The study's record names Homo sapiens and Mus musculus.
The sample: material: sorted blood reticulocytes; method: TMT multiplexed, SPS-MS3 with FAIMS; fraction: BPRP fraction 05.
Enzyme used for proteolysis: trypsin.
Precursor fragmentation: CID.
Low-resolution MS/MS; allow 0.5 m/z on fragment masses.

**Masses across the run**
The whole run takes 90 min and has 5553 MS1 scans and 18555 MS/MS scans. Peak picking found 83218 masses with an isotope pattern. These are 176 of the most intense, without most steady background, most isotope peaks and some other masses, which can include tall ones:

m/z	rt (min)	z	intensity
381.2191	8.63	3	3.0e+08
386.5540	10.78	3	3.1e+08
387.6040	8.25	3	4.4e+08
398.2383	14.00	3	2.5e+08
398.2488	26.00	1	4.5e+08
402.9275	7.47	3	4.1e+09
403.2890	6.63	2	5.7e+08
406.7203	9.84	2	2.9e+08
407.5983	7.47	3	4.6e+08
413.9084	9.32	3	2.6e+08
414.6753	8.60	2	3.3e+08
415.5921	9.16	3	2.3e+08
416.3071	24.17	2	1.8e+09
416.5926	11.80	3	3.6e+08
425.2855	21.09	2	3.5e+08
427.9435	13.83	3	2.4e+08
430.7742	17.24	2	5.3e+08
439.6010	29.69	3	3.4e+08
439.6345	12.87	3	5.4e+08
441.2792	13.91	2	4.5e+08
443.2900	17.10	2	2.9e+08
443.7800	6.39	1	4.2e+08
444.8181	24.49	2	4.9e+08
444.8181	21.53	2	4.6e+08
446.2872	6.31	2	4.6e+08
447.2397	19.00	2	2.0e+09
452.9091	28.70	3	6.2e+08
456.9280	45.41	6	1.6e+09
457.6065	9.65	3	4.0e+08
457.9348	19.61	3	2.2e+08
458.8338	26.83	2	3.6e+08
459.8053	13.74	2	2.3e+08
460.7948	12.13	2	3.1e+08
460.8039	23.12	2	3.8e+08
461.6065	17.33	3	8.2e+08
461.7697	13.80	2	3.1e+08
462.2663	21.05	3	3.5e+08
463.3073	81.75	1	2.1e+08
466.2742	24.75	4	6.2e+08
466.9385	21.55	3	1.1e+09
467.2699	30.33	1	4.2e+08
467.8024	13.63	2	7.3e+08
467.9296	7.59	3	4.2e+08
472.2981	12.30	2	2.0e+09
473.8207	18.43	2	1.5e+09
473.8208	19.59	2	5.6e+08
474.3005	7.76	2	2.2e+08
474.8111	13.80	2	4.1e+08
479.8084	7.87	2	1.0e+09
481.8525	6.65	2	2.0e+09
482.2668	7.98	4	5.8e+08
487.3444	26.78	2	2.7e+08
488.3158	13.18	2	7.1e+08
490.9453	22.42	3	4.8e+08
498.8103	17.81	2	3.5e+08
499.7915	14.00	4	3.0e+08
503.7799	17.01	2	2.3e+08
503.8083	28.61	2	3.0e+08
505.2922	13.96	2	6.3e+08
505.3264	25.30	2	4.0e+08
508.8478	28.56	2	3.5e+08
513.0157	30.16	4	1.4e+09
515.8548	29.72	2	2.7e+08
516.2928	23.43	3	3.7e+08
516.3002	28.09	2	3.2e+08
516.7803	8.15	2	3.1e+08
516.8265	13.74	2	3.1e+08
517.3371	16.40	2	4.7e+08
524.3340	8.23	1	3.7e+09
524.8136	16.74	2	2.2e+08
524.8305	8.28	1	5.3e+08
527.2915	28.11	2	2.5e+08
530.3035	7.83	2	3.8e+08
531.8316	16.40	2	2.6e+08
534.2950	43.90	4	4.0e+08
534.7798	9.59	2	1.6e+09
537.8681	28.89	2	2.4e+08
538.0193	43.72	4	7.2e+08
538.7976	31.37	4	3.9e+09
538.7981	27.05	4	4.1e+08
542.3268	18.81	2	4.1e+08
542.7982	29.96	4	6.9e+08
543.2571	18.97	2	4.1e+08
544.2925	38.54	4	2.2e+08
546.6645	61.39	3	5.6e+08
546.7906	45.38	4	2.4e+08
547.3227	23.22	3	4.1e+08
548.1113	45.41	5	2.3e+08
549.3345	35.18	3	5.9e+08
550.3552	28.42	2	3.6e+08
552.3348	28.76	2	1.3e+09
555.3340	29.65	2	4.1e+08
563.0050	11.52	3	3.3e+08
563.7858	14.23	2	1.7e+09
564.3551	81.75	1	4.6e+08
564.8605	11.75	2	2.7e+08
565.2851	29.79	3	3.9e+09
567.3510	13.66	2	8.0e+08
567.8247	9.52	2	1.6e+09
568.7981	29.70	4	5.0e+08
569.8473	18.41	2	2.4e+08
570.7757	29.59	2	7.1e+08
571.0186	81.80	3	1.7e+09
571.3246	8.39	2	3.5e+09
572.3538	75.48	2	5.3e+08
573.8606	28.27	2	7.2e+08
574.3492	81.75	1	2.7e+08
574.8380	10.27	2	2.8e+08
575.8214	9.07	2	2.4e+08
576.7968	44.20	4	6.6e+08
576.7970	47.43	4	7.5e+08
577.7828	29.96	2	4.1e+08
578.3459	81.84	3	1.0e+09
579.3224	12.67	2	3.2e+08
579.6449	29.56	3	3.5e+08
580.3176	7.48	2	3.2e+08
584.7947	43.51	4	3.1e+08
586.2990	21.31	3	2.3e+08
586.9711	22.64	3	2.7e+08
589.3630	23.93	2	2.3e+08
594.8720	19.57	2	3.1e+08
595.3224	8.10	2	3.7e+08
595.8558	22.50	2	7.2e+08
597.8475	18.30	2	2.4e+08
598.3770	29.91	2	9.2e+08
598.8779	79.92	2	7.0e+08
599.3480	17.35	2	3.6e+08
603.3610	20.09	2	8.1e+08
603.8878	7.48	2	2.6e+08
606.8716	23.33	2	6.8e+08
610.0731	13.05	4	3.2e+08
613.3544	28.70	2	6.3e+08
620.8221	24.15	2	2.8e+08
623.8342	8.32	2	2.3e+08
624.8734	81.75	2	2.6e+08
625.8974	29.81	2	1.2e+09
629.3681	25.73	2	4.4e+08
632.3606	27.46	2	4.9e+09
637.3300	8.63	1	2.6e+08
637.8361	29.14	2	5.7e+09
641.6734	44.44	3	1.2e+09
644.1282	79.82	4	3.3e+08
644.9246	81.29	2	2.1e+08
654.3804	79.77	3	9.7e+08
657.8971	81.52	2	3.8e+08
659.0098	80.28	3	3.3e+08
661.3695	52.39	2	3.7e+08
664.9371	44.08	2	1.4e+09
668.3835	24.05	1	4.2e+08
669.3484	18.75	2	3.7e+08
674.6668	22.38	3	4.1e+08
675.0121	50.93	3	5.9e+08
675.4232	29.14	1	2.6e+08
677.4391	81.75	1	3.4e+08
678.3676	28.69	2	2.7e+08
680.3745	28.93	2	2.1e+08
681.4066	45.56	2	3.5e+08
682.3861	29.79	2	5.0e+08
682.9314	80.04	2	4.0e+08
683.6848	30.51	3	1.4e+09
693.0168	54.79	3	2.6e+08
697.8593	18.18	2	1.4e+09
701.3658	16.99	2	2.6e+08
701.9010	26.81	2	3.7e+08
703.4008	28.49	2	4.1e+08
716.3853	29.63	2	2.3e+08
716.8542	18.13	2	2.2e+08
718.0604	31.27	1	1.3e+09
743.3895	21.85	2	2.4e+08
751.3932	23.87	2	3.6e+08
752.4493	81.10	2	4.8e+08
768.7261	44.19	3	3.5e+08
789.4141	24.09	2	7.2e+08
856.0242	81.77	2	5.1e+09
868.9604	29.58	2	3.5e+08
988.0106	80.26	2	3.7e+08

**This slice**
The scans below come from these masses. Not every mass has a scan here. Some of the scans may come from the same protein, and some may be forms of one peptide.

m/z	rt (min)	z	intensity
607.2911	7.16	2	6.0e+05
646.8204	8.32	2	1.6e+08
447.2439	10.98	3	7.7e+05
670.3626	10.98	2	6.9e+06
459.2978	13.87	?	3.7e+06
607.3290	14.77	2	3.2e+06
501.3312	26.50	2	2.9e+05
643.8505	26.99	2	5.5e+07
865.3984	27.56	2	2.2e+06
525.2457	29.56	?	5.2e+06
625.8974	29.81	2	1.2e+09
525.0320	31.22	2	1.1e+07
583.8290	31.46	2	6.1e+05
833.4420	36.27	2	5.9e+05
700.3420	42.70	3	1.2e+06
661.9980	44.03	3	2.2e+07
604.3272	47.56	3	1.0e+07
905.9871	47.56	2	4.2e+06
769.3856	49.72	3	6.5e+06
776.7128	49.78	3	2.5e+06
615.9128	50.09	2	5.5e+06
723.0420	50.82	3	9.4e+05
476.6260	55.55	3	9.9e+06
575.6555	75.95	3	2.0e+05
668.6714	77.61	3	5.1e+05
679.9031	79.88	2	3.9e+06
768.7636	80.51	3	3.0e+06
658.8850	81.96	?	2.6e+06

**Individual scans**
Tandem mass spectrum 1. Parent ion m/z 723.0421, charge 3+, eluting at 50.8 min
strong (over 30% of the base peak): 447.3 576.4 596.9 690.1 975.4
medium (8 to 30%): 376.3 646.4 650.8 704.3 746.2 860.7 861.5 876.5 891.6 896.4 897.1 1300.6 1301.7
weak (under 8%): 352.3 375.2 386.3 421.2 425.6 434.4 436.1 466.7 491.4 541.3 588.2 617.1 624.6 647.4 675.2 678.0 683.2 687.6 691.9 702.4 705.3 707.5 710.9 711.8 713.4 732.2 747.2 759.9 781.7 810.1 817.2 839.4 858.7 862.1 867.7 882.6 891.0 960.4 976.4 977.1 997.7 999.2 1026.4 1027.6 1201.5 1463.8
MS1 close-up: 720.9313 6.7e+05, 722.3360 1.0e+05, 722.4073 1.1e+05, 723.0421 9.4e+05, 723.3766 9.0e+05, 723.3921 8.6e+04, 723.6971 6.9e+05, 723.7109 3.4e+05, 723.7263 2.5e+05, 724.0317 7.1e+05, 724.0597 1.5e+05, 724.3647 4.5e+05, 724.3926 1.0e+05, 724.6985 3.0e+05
Annotation:
376.3 y1+
386.3 b4+
434.4 y5++
447.3 y2+
576.4 y3+
596.9 y8++
646.4 y9++
650.8 b12++
704.3 y4+
705.3 y4+ isotope
713.4 b7+
860.7 b15++
876.5 b8+
891.6 y13++
896.4 b16++
975.4 b9+
976.4 b9+ isotope
1201.5 b11+
1300.6 b12+
1301.7 b12+ isotope
1463.8 b13+
Sequences that fit:
#1 TGQVPTEYVPEVYQEAK(tmt), probability 99%
From: Potassium channel tetramerisation domain containing 14 (Kctd14, A0A0U1RNG7)

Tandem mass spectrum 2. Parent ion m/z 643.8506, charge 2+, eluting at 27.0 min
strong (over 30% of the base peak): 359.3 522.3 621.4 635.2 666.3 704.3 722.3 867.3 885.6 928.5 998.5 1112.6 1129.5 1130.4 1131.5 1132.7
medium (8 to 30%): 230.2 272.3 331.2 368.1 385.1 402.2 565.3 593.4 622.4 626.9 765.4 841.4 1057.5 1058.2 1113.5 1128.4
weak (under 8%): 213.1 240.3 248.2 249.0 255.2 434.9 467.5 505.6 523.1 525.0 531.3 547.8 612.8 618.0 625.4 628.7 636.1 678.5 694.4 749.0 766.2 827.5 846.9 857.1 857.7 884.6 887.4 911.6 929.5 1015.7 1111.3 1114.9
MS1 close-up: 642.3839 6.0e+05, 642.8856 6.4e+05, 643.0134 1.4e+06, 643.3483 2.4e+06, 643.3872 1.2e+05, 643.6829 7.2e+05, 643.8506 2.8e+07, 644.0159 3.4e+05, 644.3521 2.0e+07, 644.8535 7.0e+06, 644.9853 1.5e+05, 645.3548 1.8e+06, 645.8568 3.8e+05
Annotation:
272.3 y2-NH3+
331.2 a1+
359.3 b1+
385.1 y3-NH3+
402.2 y3+
522.3 b2+
565.3 y4+
593.4 a3+
621.4 b3+
622.4 b3+ isotope
635.2 precursor-H2O++
666.3 y5+
694.4 a4+
704.3 b4-H2O+
722.3 b4+
765.4 y6+
766.2 y6+ isotope
885.6 b5+
928.5 y7+
929.5 y7+ isotope
998.5 b6+
1112.6 b7+
1113.5 b7+ isotope
Sequences that fit:
#1 (tmt)-EYVTYLNR, probability 99%
From: Kell blood group glycoprotein homolog (Kel, Q9EQF2)

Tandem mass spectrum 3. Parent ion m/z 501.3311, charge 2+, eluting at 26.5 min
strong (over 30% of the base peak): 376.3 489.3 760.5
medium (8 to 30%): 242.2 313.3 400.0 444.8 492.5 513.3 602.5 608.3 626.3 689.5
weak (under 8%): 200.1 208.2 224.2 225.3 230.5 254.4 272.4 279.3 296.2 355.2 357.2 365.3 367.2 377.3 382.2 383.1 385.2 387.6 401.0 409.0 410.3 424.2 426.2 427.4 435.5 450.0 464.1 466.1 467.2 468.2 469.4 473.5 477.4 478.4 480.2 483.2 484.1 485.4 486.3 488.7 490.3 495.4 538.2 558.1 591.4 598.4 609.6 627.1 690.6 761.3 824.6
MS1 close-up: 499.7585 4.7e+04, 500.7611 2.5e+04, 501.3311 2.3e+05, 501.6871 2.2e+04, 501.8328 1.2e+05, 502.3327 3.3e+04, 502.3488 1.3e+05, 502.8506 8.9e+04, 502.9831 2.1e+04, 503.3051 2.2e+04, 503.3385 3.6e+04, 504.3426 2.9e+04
Annotation:
224.2 b2-H2O+
225.3 b2-NH3+
242.2 b2+
296.2 b3-NH3+
313.3 b3+
376.3 y1+
377.3 y1+ isotope
382.2 b4-H2O+
383.1 b4-H2O+ isotope
444.8 y6++
485.4 a5+
489.3 y2+
490.3 y2+ isotope
492.5 precursor-H2O++
513.3 b5+
602.5 y3+
608.3 b6-H2O+
626.3 b6+
689.5 y4+
690.6 y4+ isotope
760.5 y5+
761.3 y5+ isotope
Sequences that fit:
#1 IQASILK(tmt), probability 99%
From: Ubiquitin carboxyl-terminal hydrolase 45 (Usp45, Q8K387)

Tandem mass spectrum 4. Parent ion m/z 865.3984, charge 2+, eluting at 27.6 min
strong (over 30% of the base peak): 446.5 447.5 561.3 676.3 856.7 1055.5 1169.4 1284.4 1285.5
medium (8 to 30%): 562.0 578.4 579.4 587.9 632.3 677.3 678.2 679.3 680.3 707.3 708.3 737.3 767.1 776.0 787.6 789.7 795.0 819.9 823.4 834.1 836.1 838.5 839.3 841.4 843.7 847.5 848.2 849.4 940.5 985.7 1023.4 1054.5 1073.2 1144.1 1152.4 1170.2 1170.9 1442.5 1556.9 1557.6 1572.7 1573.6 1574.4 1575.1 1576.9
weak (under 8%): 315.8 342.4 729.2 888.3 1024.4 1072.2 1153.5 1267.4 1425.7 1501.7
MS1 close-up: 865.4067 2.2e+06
Annotation:
342.4 y3-NH3+
446.5 y4+
561.3 y5+
578.4 b4+
676.3 y6+
707.3 b5+
838.5 b6+
856.7 precursor-H2O++
1023.4 y9+
1054.5 b8+
1152.4 y10+
1169.4 b9+
1267.4 b10-NH3+
1284.4 b10+
1425.7 y13-H2O+
1442.5 b12+
Sequences that fit:
#1 (tmt)-GGSFEMTDDDSAIR, probability 99%
From: ATP-dependent RNA helicase DHX30 (Dhx30, Q99PU8)

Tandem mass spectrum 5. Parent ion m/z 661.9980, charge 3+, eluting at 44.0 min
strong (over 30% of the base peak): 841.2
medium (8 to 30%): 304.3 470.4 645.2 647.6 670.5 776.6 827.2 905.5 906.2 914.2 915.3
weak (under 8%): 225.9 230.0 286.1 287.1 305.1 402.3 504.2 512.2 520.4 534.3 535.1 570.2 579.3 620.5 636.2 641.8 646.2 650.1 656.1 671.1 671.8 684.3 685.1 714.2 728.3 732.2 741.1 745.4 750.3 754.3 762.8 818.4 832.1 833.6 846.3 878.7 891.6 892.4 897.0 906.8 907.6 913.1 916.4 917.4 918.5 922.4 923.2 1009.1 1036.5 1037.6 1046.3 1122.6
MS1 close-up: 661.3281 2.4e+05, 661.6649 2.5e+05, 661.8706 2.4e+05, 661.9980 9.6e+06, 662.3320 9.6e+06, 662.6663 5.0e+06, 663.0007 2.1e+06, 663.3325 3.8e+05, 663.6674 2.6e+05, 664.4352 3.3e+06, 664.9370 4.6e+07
Annotation:
304.3 y2+
534.3 b8++
645.2 b4+
646.2 b4+ isotope
656.1 precursor-H2O+++
670.5 y12++
684.3 b11++
714.2 b5-H2O+
741.1 b12++
776.6 b13++
841.2 b14++
846.3 y7+
905.5 b15++
917.4 y8+
918.5 y8+ isotope
Sequences that fit:
#1 (tmt)-ATQDSLAEATQLAEER + a sodium ion in place of a proton (+21.982 Da) (site open), probability 90%
From: ATP-binding cassette sub-family B member 10, mitochondrial (Abcb10, Q9JI39)

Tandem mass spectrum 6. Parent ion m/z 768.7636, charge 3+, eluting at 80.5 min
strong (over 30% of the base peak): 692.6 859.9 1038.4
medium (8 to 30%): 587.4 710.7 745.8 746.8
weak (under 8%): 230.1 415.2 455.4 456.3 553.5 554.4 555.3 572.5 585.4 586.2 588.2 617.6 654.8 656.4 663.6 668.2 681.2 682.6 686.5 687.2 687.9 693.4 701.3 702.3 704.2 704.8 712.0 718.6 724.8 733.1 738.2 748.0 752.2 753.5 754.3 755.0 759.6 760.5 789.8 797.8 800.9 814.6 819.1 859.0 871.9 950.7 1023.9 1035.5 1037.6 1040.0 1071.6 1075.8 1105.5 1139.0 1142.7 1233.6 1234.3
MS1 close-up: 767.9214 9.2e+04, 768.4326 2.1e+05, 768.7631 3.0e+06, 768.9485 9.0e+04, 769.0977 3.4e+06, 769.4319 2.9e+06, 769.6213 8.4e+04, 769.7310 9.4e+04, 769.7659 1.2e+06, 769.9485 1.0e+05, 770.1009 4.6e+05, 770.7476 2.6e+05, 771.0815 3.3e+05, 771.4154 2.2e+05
Annotation:
230.1 y2+
553.5 b7++
572.5 b3+
587.4 y3+
617.6 b8++
686.5 y4+
710.7 b9++
745.8 b10++
814.6 y5+
859.9 b12++
1038.4 b13++
1071.6 y7+
1233.6 b8+
Sequences that fit:
#1 (tmt)-TQLEQLYQWAQVK(tmt)PN, probability 99%
From: Glutamate--cysteine ligase regulatory subunit (Gclm, O09172)

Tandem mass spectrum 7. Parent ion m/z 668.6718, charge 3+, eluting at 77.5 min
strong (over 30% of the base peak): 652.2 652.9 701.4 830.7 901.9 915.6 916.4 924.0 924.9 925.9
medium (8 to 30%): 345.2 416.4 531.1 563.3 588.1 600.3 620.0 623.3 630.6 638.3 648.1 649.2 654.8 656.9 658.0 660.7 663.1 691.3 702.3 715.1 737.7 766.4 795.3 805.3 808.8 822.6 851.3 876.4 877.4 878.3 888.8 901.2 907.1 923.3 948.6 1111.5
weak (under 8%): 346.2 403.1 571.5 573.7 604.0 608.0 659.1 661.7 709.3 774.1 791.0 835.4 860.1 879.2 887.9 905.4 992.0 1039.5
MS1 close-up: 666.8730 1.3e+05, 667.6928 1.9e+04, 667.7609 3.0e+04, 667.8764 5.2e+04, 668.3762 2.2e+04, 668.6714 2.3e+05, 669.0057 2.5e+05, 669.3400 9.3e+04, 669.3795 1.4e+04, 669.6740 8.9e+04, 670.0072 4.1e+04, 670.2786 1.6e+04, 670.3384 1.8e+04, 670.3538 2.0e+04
Annotation:
345.2 b1+
403.1 b5++
531.1 y5+
563.3 b3+
600.3 y11++
652.2 b9++
691.3 b4+
701.4 y7+
702.3 y7+ isotope
709.3 b10++
805.3 b5+
822.6 b13++
830.7 y15++
835.4 y8-NH3+
876.4 b6+
915.6 b15++
1039.5 b7+
1111.5 y10-NH3+
Sequences that fit:
#1 (tmt)-DAFQNAYLELGGLGER, carrying a sodium ion in place of a proton (+21.982 Da) at an undetermined site, probability 90%
From: Sodium/potassium-transporting ATPase subunit alpha-1 (Atp1a1, Q8VDN2)

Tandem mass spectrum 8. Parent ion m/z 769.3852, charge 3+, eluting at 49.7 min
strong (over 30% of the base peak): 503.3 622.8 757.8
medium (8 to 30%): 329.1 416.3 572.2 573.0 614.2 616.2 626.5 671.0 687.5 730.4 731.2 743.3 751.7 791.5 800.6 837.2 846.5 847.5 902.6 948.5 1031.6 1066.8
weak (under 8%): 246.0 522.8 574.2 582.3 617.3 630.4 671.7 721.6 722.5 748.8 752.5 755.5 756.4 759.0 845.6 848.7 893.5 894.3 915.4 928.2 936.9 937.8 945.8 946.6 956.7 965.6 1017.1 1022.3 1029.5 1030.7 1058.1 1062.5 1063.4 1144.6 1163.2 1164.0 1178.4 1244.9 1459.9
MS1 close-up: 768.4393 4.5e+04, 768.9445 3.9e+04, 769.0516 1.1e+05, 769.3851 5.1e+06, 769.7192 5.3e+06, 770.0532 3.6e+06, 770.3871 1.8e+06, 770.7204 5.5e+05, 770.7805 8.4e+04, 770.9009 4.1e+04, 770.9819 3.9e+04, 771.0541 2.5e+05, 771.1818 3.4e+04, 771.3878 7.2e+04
Annotation:
246.0 y2+
329.1 b1+
416.3 y4+
503.3 y5+
572.2 b8++
582.3 y11++
614.2 b9-H2O++ or b9-NH3++
616.2 y6+
617.3 y6+ isotope
622.8 b9++
626.5 b4+
630.4 y12-H2O++
671.0 b10-H2O++
687.5 y7+
721.6 b11-H2O++
730.4 b11++
755.5 b5+
756.4 b5+ isotope
837.2 b13-H2O++
847.5 y8+
848.7 y8+ isotope
893.5 b14-H2O++
902.6 b14++
915.4 b6+
948.5 y9+
965.6 b16-H2O++
1029.5 b7+
1030.7 b7+ isotope
1062.5 y10+
1066.8 b18++
1459.9 b11+
Sequences that fit:
#1 (tmt)-VPTVEC(cam)NNTNTC(cam)ALSGLAR, probability 99%
From: RAB3A interacting protein (rabin3)-like 1 (Rab3il1, D3YZ86)

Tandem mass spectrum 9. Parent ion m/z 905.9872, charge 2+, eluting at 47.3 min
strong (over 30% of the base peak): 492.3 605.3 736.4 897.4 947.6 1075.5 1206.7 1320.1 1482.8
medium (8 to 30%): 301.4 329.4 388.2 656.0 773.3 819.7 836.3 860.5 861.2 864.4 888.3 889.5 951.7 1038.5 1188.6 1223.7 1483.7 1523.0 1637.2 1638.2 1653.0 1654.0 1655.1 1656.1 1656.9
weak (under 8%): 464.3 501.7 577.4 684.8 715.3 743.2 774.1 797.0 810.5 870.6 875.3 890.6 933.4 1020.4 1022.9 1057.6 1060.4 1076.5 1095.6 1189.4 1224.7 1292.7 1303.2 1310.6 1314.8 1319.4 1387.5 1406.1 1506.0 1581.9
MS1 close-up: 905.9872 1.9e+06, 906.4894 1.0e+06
Annotation:
301.4 a1+
329.4 b1+
388.2 y3+
464.3 a2+
492.3 b2+
577.4 a3+
605.3 b3+
736.4 b4+
773.3 y7+
860.5 y8+
864.4 b5+
897.4 precursor-H2O++
947.6 y9+
951.7 b6+
1038.5 b7+
1057.6 y10-H2O+
1075.5 y10+
1076.5 y10+ isotope
1095.6 b8+
1188.6 y11-H2O+
1206.7 y11+
1223.7 b9+
1224.7 b9+ isotope
1292.7 b10-H2O+
1310.6 b10+
1320.1 y12+
1482.8 y13+
1483.7 y13+ isotope
1506.0 b12-NH3+
1523.0 b12+
Sequences that fit:
#1 (tmt)-VYLMQSSGQSIVNR, probability 99%
From: ATP-binding cassette sub-family B member 10, mitochondrial (Abcb10, Q9JI39)

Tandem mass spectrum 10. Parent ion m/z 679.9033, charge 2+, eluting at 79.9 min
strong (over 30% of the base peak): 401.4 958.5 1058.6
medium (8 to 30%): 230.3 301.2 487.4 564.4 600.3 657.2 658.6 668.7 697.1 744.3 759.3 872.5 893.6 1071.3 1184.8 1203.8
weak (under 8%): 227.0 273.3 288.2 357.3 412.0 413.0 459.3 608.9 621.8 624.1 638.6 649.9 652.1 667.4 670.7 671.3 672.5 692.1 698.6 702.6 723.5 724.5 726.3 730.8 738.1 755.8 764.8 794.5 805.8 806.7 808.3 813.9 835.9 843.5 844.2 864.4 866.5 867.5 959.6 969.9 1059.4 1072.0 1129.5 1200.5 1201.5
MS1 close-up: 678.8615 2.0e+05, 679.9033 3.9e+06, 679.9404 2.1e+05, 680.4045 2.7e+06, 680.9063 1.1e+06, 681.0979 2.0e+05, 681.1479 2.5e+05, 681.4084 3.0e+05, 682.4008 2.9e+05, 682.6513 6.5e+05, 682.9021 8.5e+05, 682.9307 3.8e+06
Annotation:
273.3 a1+
288.2 y2+
301.2 b1+
401.4 y3+
459.3 a2+
487.4 b2+
600.3 b3+
657.2 b4+
726.3 b5-H2O+
744.3 b5+
759.3 y7+
843.5 b6+
872.5 y8+
958.5 b7+
959.6 b7+ isotope
1058.6 y9+
1184.8 b9+
Sequences that fit:
#1 (tmt)-AWIGSVDILR, probability 99%
From: Protein-glutamine gamma-glutamyltransferase 2 (Tgm2, P21981)

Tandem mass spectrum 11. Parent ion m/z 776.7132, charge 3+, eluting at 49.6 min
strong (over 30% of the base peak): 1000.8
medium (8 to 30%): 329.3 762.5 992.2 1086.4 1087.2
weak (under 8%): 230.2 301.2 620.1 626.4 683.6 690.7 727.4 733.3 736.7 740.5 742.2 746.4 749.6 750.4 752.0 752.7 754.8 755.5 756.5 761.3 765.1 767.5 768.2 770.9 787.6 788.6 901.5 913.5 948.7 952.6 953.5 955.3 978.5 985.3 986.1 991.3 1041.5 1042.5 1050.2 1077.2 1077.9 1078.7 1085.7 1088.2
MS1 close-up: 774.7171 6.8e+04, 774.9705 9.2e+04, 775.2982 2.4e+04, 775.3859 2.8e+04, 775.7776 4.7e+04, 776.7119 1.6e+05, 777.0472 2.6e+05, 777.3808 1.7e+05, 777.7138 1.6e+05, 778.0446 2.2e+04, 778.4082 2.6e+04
Annotation: none
Sequences that fit: unassigned

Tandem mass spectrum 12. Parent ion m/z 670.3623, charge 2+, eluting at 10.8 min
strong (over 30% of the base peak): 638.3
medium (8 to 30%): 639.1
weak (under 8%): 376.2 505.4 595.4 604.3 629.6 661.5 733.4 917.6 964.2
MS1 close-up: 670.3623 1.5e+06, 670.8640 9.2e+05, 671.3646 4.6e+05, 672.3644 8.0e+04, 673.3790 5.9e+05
Annotation:
376.2 y1+
604.3 y3+
661.5 precursor-H2O++
Sequences that fit:
#1 (tmt)-EM(ox)TEVEK(tmt), probability 90%
From: ATP-binding cassette sub-family B member 10, mitochondrial (Abcb10, Q9JI39)

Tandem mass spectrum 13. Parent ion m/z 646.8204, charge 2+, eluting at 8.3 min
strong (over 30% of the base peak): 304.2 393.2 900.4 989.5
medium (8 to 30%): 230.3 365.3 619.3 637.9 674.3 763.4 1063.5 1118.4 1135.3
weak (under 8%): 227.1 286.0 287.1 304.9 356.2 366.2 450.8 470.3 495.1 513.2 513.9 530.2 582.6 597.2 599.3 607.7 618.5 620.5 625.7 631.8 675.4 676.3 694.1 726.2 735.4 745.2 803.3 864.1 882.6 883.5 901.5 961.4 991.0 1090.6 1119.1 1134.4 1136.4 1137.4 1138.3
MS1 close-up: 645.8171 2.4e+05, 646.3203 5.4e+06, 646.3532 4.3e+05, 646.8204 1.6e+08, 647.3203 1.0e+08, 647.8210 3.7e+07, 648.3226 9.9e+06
Annotation:
286.0 y2-H2O+
287.1 y2-NH3+
304.2 y2+
365.3 a1+
393.2 b1+
450.8 y8++
513.2 y4-NH3+
530.2 y4+
599.3 y5-H2O+
619.3 b3+
620.5 b3+ isotope
637.9 precursor-H2O++
674.3 y6+
675.4 y6+ isotope
676.3 b4+
735.4 a5+
763.4 b5+
803.3 y7+
900.4 y8+
901.5 y8+ isotope
961.4 a7+
989.5 b7+
1090.6 a8+
1118.4 b8+
Sequences that fit:
#1 (tmt)-YPEGSPEER, probability 99%
From: Protein-glutamine gamma-glutamyltransferase 2 (Tgm2, P21981) (or a close relative)

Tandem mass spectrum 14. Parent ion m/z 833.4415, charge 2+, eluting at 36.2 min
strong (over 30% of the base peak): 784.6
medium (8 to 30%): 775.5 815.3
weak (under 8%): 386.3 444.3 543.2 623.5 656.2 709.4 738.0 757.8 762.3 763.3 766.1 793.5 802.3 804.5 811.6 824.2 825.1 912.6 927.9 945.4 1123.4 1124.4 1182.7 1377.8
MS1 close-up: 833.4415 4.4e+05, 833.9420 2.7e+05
Annotation:
386.3 y3+
543.2 b3+
784.6 precursor-H3PO4++
811.6 y8-H3PO4+
1182.7 b10-H3PO4+
Sequences that fit:
#1 (tmt)-TLVITSTPAS(ph)PNR, probability 90%
From: RAB3A interacting protein (rabin3)-like 1 (Rab3il1, D3YZ86)

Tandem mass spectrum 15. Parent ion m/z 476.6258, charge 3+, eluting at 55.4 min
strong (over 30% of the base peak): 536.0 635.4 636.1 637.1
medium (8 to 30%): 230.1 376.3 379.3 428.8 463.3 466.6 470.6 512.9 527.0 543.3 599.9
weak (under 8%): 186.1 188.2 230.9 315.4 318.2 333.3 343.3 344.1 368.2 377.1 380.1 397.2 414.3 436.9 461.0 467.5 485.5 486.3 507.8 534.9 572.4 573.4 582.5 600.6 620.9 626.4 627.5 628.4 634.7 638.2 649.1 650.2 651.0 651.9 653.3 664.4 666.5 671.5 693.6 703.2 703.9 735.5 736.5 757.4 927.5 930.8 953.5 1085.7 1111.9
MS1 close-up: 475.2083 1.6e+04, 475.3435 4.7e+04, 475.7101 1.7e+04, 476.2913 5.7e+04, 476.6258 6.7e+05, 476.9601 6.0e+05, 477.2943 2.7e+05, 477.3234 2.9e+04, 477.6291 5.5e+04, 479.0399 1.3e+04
Annotation:
230.1 b2++
376.3 y1+
377.1 y1+ isotope
428.8 y5++
527.0 b7++
572.4 b3+
573.4 b3+ isotope
636.1 y3+
693.6 y4+
735.5 b4+
736.5 b4+ isotope
Sequences that fit:
#1 (tmt)-TQLYGFLK(tmt), probability 65%
From: GRIP and coiled-coil domain-containing protein 2 (GCC2, Q8IWJ2, Homo sapiens), if the peptide is right

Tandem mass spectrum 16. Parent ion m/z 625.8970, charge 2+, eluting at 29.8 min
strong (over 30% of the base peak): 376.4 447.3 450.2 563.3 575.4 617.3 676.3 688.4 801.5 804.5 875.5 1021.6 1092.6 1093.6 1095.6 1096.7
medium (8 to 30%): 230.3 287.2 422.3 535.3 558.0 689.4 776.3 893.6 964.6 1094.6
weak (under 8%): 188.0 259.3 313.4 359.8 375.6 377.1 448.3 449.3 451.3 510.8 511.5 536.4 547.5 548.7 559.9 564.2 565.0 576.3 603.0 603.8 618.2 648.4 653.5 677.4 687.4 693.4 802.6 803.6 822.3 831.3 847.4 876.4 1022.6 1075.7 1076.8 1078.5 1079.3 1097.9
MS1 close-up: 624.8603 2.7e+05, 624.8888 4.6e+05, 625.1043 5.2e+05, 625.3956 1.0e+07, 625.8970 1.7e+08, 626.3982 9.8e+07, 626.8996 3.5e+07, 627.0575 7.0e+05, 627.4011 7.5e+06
Annotation:
259.3 a1+
287.2 b1+
376.4 y1+
422.3 a2+
447.3 y2+
448.3 y2+ isotope
450.2 b2+
451.3 b2+ isotope
535.3 a3+
563.3 b3+
564.2 b3+ isotope
575.4 y3+
576.3 y3+ isotope
617.3 precursor-H2O++
648.4 a4+
676.3 b4+
677.4 b4+ isotope
688.4 y4+
689.4 y4+ isotope
801.5 y5+
802.6 y5+ isotope
804.5 b5+
847.4 a6+
875.5 b6+
876.4 b6+ isotope
964.6 y6+
Sequences that fit:
#1 (tmt)-GYILQAK(tmt), probability 99%
From: Glutamate--cysteine ligase regulatory subunit (Gclm, O09172)

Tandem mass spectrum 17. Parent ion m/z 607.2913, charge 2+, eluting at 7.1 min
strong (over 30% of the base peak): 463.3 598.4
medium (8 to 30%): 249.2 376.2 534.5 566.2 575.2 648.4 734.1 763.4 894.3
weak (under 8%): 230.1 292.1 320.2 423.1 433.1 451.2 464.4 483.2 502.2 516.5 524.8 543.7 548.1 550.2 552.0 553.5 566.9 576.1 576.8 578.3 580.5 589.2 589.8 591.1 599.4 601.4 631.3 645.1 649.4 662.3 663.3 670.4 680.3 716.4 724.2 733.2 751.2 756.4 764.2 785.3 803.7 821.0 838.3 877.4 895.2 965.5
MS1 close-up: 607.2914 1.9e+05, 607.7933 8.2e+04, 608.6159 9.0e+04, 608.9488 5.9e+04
Annotation:
249.2 b2+
320.2 b3+
376.2 y1+
451.2 b4+
463.3 y2+
464.4 y2+ isotope
483.2 y7++
524.8 y8-H2O++
534.5 y3+
566.2 b5+
598.4 precursor-H2O++
648.4 y4+
649.4 y4+ isotope
662.3 b6-H2O+
663.3 b6-NH3+
680.3 b6+
733.2 b7-H2O+
734.1 b7-NH3+
751.2 b7+
763.4 y5+
764.2 y5+ isotope
838.3 b8+
894.3 y6+
895.2 y6+ isotope
965.5 y7+
Sequences that fit:
#1 M(ox)TAMDNASK(tmt), probability 99%
From: ATP synthase F(1) complex subunit gamma, mitochondrial (Atp5f1c, Q91VR2)

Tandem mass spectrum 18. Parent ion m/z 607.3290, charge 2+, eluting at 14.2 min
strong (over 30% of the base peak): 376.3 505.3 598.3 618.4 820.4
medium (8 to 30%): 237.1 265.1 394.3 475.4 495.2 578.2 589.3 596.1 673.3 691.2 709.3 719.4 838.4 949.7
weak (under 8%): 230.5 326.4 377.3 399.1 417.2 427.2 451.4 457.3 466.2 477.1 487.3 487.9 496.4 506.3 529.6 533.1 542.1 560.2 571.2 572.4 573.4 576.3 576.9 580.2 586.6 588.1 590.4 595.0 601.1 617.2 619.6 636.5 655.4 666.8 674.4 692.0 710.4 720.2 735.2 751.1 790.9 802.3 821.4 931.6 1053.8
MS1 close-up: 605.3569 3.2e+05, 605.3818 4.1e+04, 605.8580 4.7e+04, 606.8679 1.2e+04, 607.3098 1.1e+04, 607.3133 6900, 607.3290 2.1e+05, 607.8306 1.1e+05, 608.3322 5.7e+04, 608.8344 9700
Annotation:
237.1 a2+
265.1 b2+
376.3 y1+
377.3 y1+ isotope
394.3 b3+
475.4 y6++
477.1 b4-H2O+
487.3 y2-H2O+
495.2 b4+
505.3 y2+
506.3 y2+ isotope
578.2 b5-H2O+
596.1 b5+
598.3 precursor-H2O++
618.4 y3+
619.6 y3+ isotope
691.2 b6-H2O+
709.3 b6+
710.4 b6+ isotope
719.4 y4+
720.2 y4+ isotope
820.4 y5+
821.4 y5+ isotope
838.4 b7+
931.6 y6-H2O+
949.7 y6+
Sequences that fit:
#1 TYETTLEK(tmt), probability 99%
From: Albumin (ALB, P02768, Homo sapiens)

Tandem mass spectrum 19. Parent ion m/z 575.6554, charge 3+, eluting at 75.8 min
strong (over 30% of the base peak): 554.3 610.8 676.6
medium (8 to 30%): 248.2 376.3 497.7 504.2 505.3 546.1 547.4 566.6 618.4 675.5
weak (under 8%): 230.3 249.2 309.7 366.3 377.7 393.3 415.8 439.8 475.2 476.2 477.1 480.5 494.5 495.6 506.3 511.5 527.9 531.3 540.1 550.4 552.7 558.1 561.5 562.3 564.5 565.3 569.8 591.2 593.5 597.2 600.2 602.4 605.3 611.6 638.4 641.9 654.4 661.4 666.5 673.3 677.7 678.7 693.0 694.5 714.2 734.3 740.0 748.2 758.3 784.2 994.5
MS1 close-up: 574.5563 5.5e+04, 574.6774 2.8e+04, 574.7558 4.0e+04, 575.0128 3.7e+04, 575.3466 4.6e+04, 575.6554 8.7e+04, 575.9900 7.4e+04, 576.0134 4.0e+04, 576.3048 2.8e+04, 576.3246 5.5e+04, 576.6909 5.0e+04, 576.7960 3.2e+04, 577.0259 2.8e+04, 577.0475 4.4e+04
Annotation:
376.3 y1+
439.8 y5++
497.7 b7++ or y6++
546.1 y7-NH3++
554.3 y7++
600.2 b4-H2O+
602.4 y3+
618.4 b4+
675.5 b10++
994.5 b7+
Sequences that fit:
#1 (tmt)-TGETNDFELLK(tmt), probability 80%
From: Putative RRN3-like protein RRN3P2 (RRN3P2, A6NIE6, Homo sapiens), if the peptide is right

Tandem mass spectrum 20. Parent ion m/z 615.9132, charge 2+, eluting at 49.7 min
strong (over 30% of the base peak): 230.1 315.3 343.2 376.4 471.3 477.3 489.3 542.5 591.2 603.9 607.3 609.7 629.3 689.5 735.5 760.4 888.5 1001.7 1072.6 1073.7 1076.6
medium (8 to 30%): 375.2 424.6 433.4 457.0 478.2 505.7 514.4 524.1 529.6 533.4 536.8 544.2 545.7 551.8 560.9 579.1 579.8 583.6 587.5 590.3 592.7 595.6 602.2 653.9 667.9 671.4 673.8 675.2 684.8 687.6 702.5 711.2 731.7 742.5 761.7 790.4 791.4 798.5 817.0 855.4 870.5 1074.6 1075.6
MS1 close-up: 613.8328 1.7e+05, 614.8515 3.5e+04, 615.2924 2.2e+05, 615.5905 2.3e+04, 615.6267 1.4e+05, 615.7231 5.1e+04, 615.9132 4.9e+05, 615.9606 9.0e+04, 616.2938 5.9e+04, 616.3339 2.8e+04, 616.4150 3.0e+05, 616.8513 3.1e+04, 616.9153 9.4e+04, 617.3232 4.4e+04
Against scan 3, this peptide measures about 229.16 Da heavier. The peaks in common include scan 3's y1+, y2+, y3+, y4+ and y5+. Moved by the same mass: scan 3's b2+ to 471.3, b3+ to 542.5, b5+ to 742.5, b6+ to 855.4.
Annotation:
315.3 a1+
343.2 b1+
376.4 y1+
471.3 b2+
489.3 y2+
514.4 a3+
542.5 b3+
602.2 y3+
607.3 precursor-H2O++
629.3 b4+
671.4 y4-H2O+
689.5 y4+
742.5 b5+
760.4 y5+
855.4 b6+
888.5 y6+
Sequences that fit:
#1 (tmt)-IQASILK(tmt), probability 99%
From: Ubiquitin carboxyl-terminal hydrolase 45 (Usp45, Q8K387)

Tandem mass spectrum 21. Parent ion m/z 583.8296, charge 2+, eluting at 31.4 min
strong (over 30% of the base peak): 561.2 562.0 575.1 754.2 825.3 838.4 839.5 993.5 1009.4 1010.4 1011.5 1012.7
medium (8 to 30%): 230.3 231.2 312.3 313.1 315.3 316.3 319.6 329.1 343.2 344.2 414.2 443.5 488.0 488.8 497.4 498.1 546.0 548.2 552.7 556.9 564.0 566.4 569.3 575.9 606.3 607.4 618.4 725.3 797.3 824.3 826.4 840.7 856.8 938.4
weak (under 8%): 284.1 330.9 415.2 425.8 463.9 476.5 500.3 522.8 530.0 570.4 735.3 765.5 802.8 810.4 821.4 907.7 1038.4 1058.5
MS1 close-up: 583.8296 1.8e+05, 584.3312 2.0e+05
Annotation:
329.1 y3+
343.2 b1+
414.2 b2+
415.2 b2+ isotope
561.2 b3+
575.1 precursor-H2O++
606.3 y5+
735.3 y6-H2O+
810.4 a5+
821.4 b5-NH3+
824.3 y7+
838.4 b5+
Sequences that fit:
#1 (tmt)-LAFYNPGR, probability 95%
From: Serpin A12 (SERPINA12, Q8IW75, Homo sapiens)

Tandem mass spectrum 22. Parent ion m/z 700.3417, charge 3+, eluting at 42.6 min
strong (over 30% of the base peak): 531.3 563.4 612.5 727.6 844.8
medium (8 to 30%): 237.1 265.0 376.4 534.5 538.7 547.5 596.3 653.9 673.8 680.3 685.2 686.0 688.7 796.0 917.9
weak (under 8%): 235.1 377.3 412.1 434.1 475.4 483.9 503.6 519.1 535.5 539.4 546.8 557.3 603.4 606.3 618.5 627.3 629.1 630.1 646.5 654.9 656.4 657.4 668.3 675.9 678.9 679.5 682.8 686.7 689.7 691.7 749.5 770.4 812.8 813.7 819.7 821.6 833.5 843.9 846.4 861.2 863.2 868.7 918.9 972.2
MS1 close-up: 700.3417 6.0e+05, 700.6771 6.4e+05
Annotation: none
Sequences that fit: no peptide assigned

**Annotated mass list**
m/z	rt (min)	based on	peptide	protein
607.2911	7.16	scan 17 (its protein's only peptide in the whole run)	M(ox)TAMDNASK(tmt)	Atp5f1c (rests on one peptide)
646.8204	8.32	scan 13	(tmt)-YPEGSPEER	Tgm2 (or a close relative)
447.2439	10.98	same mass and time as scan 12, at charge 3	(tmt)-EM(ox)TEVEK(tmt)	Abcb10
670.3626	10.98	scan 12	(tmt)-EM(ox)TEVEK(tmt)	Abcb10
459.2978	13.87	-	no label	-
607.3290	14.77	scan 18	TYETTLEK(tmt)	ALB
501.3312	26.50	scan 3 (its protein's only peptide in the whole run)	IQASILK(tmt)	Usp45 (rests on one peptide)
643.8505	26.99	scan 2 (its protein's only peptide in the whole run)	(tmt)-EYVTYLNR	Kel (rests on one peptide)
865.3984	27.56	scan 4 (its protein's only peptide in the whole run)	(tmt)-GGSFEMTDDDSAIR	Dhx30 (rests on one peptide)
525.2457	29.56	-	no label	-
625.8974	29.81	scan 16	(tmt)-GYILQAK(tmt)	Gclm
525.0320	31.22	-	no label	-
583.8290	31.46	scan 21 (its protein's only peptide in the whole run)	(tmt)-LAFYNPGR	SERPINA12 (rests on one peptide)
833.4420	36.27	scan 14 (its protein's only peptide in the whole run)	(tmt)-TLVITSTPAS(ph)PNR	Rab3il1 (rests on one peptide)
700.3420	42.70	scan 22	no label	-
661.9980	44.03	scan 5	(tmt)-ATQDSLAEATQLAEER + a sodium ion in place of a proton (+21.982 Da) (site open)	Abcb10
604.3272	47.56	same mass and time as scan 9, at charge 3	(tmt)-VYLMQSSGQSIVNR	Abcb10
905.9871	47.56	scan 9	(tmt)-VYLMQSSGQSIVNR	Abcb10
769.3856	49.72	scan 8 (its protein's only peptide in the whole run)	(tmt)-VPTVEC(cam)NNTNTC(cam)ALSGLAR	Rab3il1 (rests on one peptide)
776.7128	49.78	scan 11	no label	-
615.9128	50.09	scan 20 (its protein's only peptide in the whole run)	(tmt)-IQASILK(tmt)	Usp45 (rests on one peptide)
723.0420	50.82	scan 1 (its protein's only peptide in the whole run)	TGQVPTEYVPEVYQEAK(tmt)	Kctd14 (rests on one peptide)
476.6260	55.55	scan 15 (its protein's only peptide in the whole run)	(tmt)-TQLYGFLK(tmt) (uncertain)	GCC2, if the peptide is right (rests on one peptide)
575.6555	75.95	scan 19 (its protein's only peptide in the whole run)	(tmt)-TGETNDFELLK(tmt) (uncertain)	RRN3P2, if the peptide is right (rests on one peptide)
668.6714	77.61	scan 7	(tmt)-DAFQNAYLELGGLGER, carrying a sodium ion in place of a proton (+21.982 Da) at an undetermined site	Atp1a1
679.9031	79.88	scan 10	(tmt)-AWIGSVDILR	Tgm2
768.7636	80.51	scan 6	(tmt)-TQLEQLYQWAQVK(tmt)PN	Gclm
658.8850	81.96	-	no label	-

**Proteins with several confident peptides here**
- Scans 5, 9 and 12: 3 peptides of ATP-binding cassette sub-family B member 10, mitochondrial (Abcb10, Q9JI39). These scans cover residues 198-211, 307-322 and 335-341 of its 715 residues.
- Scans 6 and 16: 2 peptides of Glutamate--cysteine ligase regulatory subunit (Gclm, O09172). These scans cover residues 170-184 and 264-270 of its 274 residues.
- Scans 8 and 14: 2 peptides of RAB3A interacting protein (rabin3)-like 1 (Rab3il1, D3YZ86). These scans cover residues 207-219 and 339-357 of its 430 residues.
- Scans 10 and 13: 2 peptides of Protein-glutamine gamma-glutamyltransferase 2 (Tgm2, P21981). These scans cover residues 253-262 and 445-453 of its 686 residues. 1 of the peptides could also come from a close relative.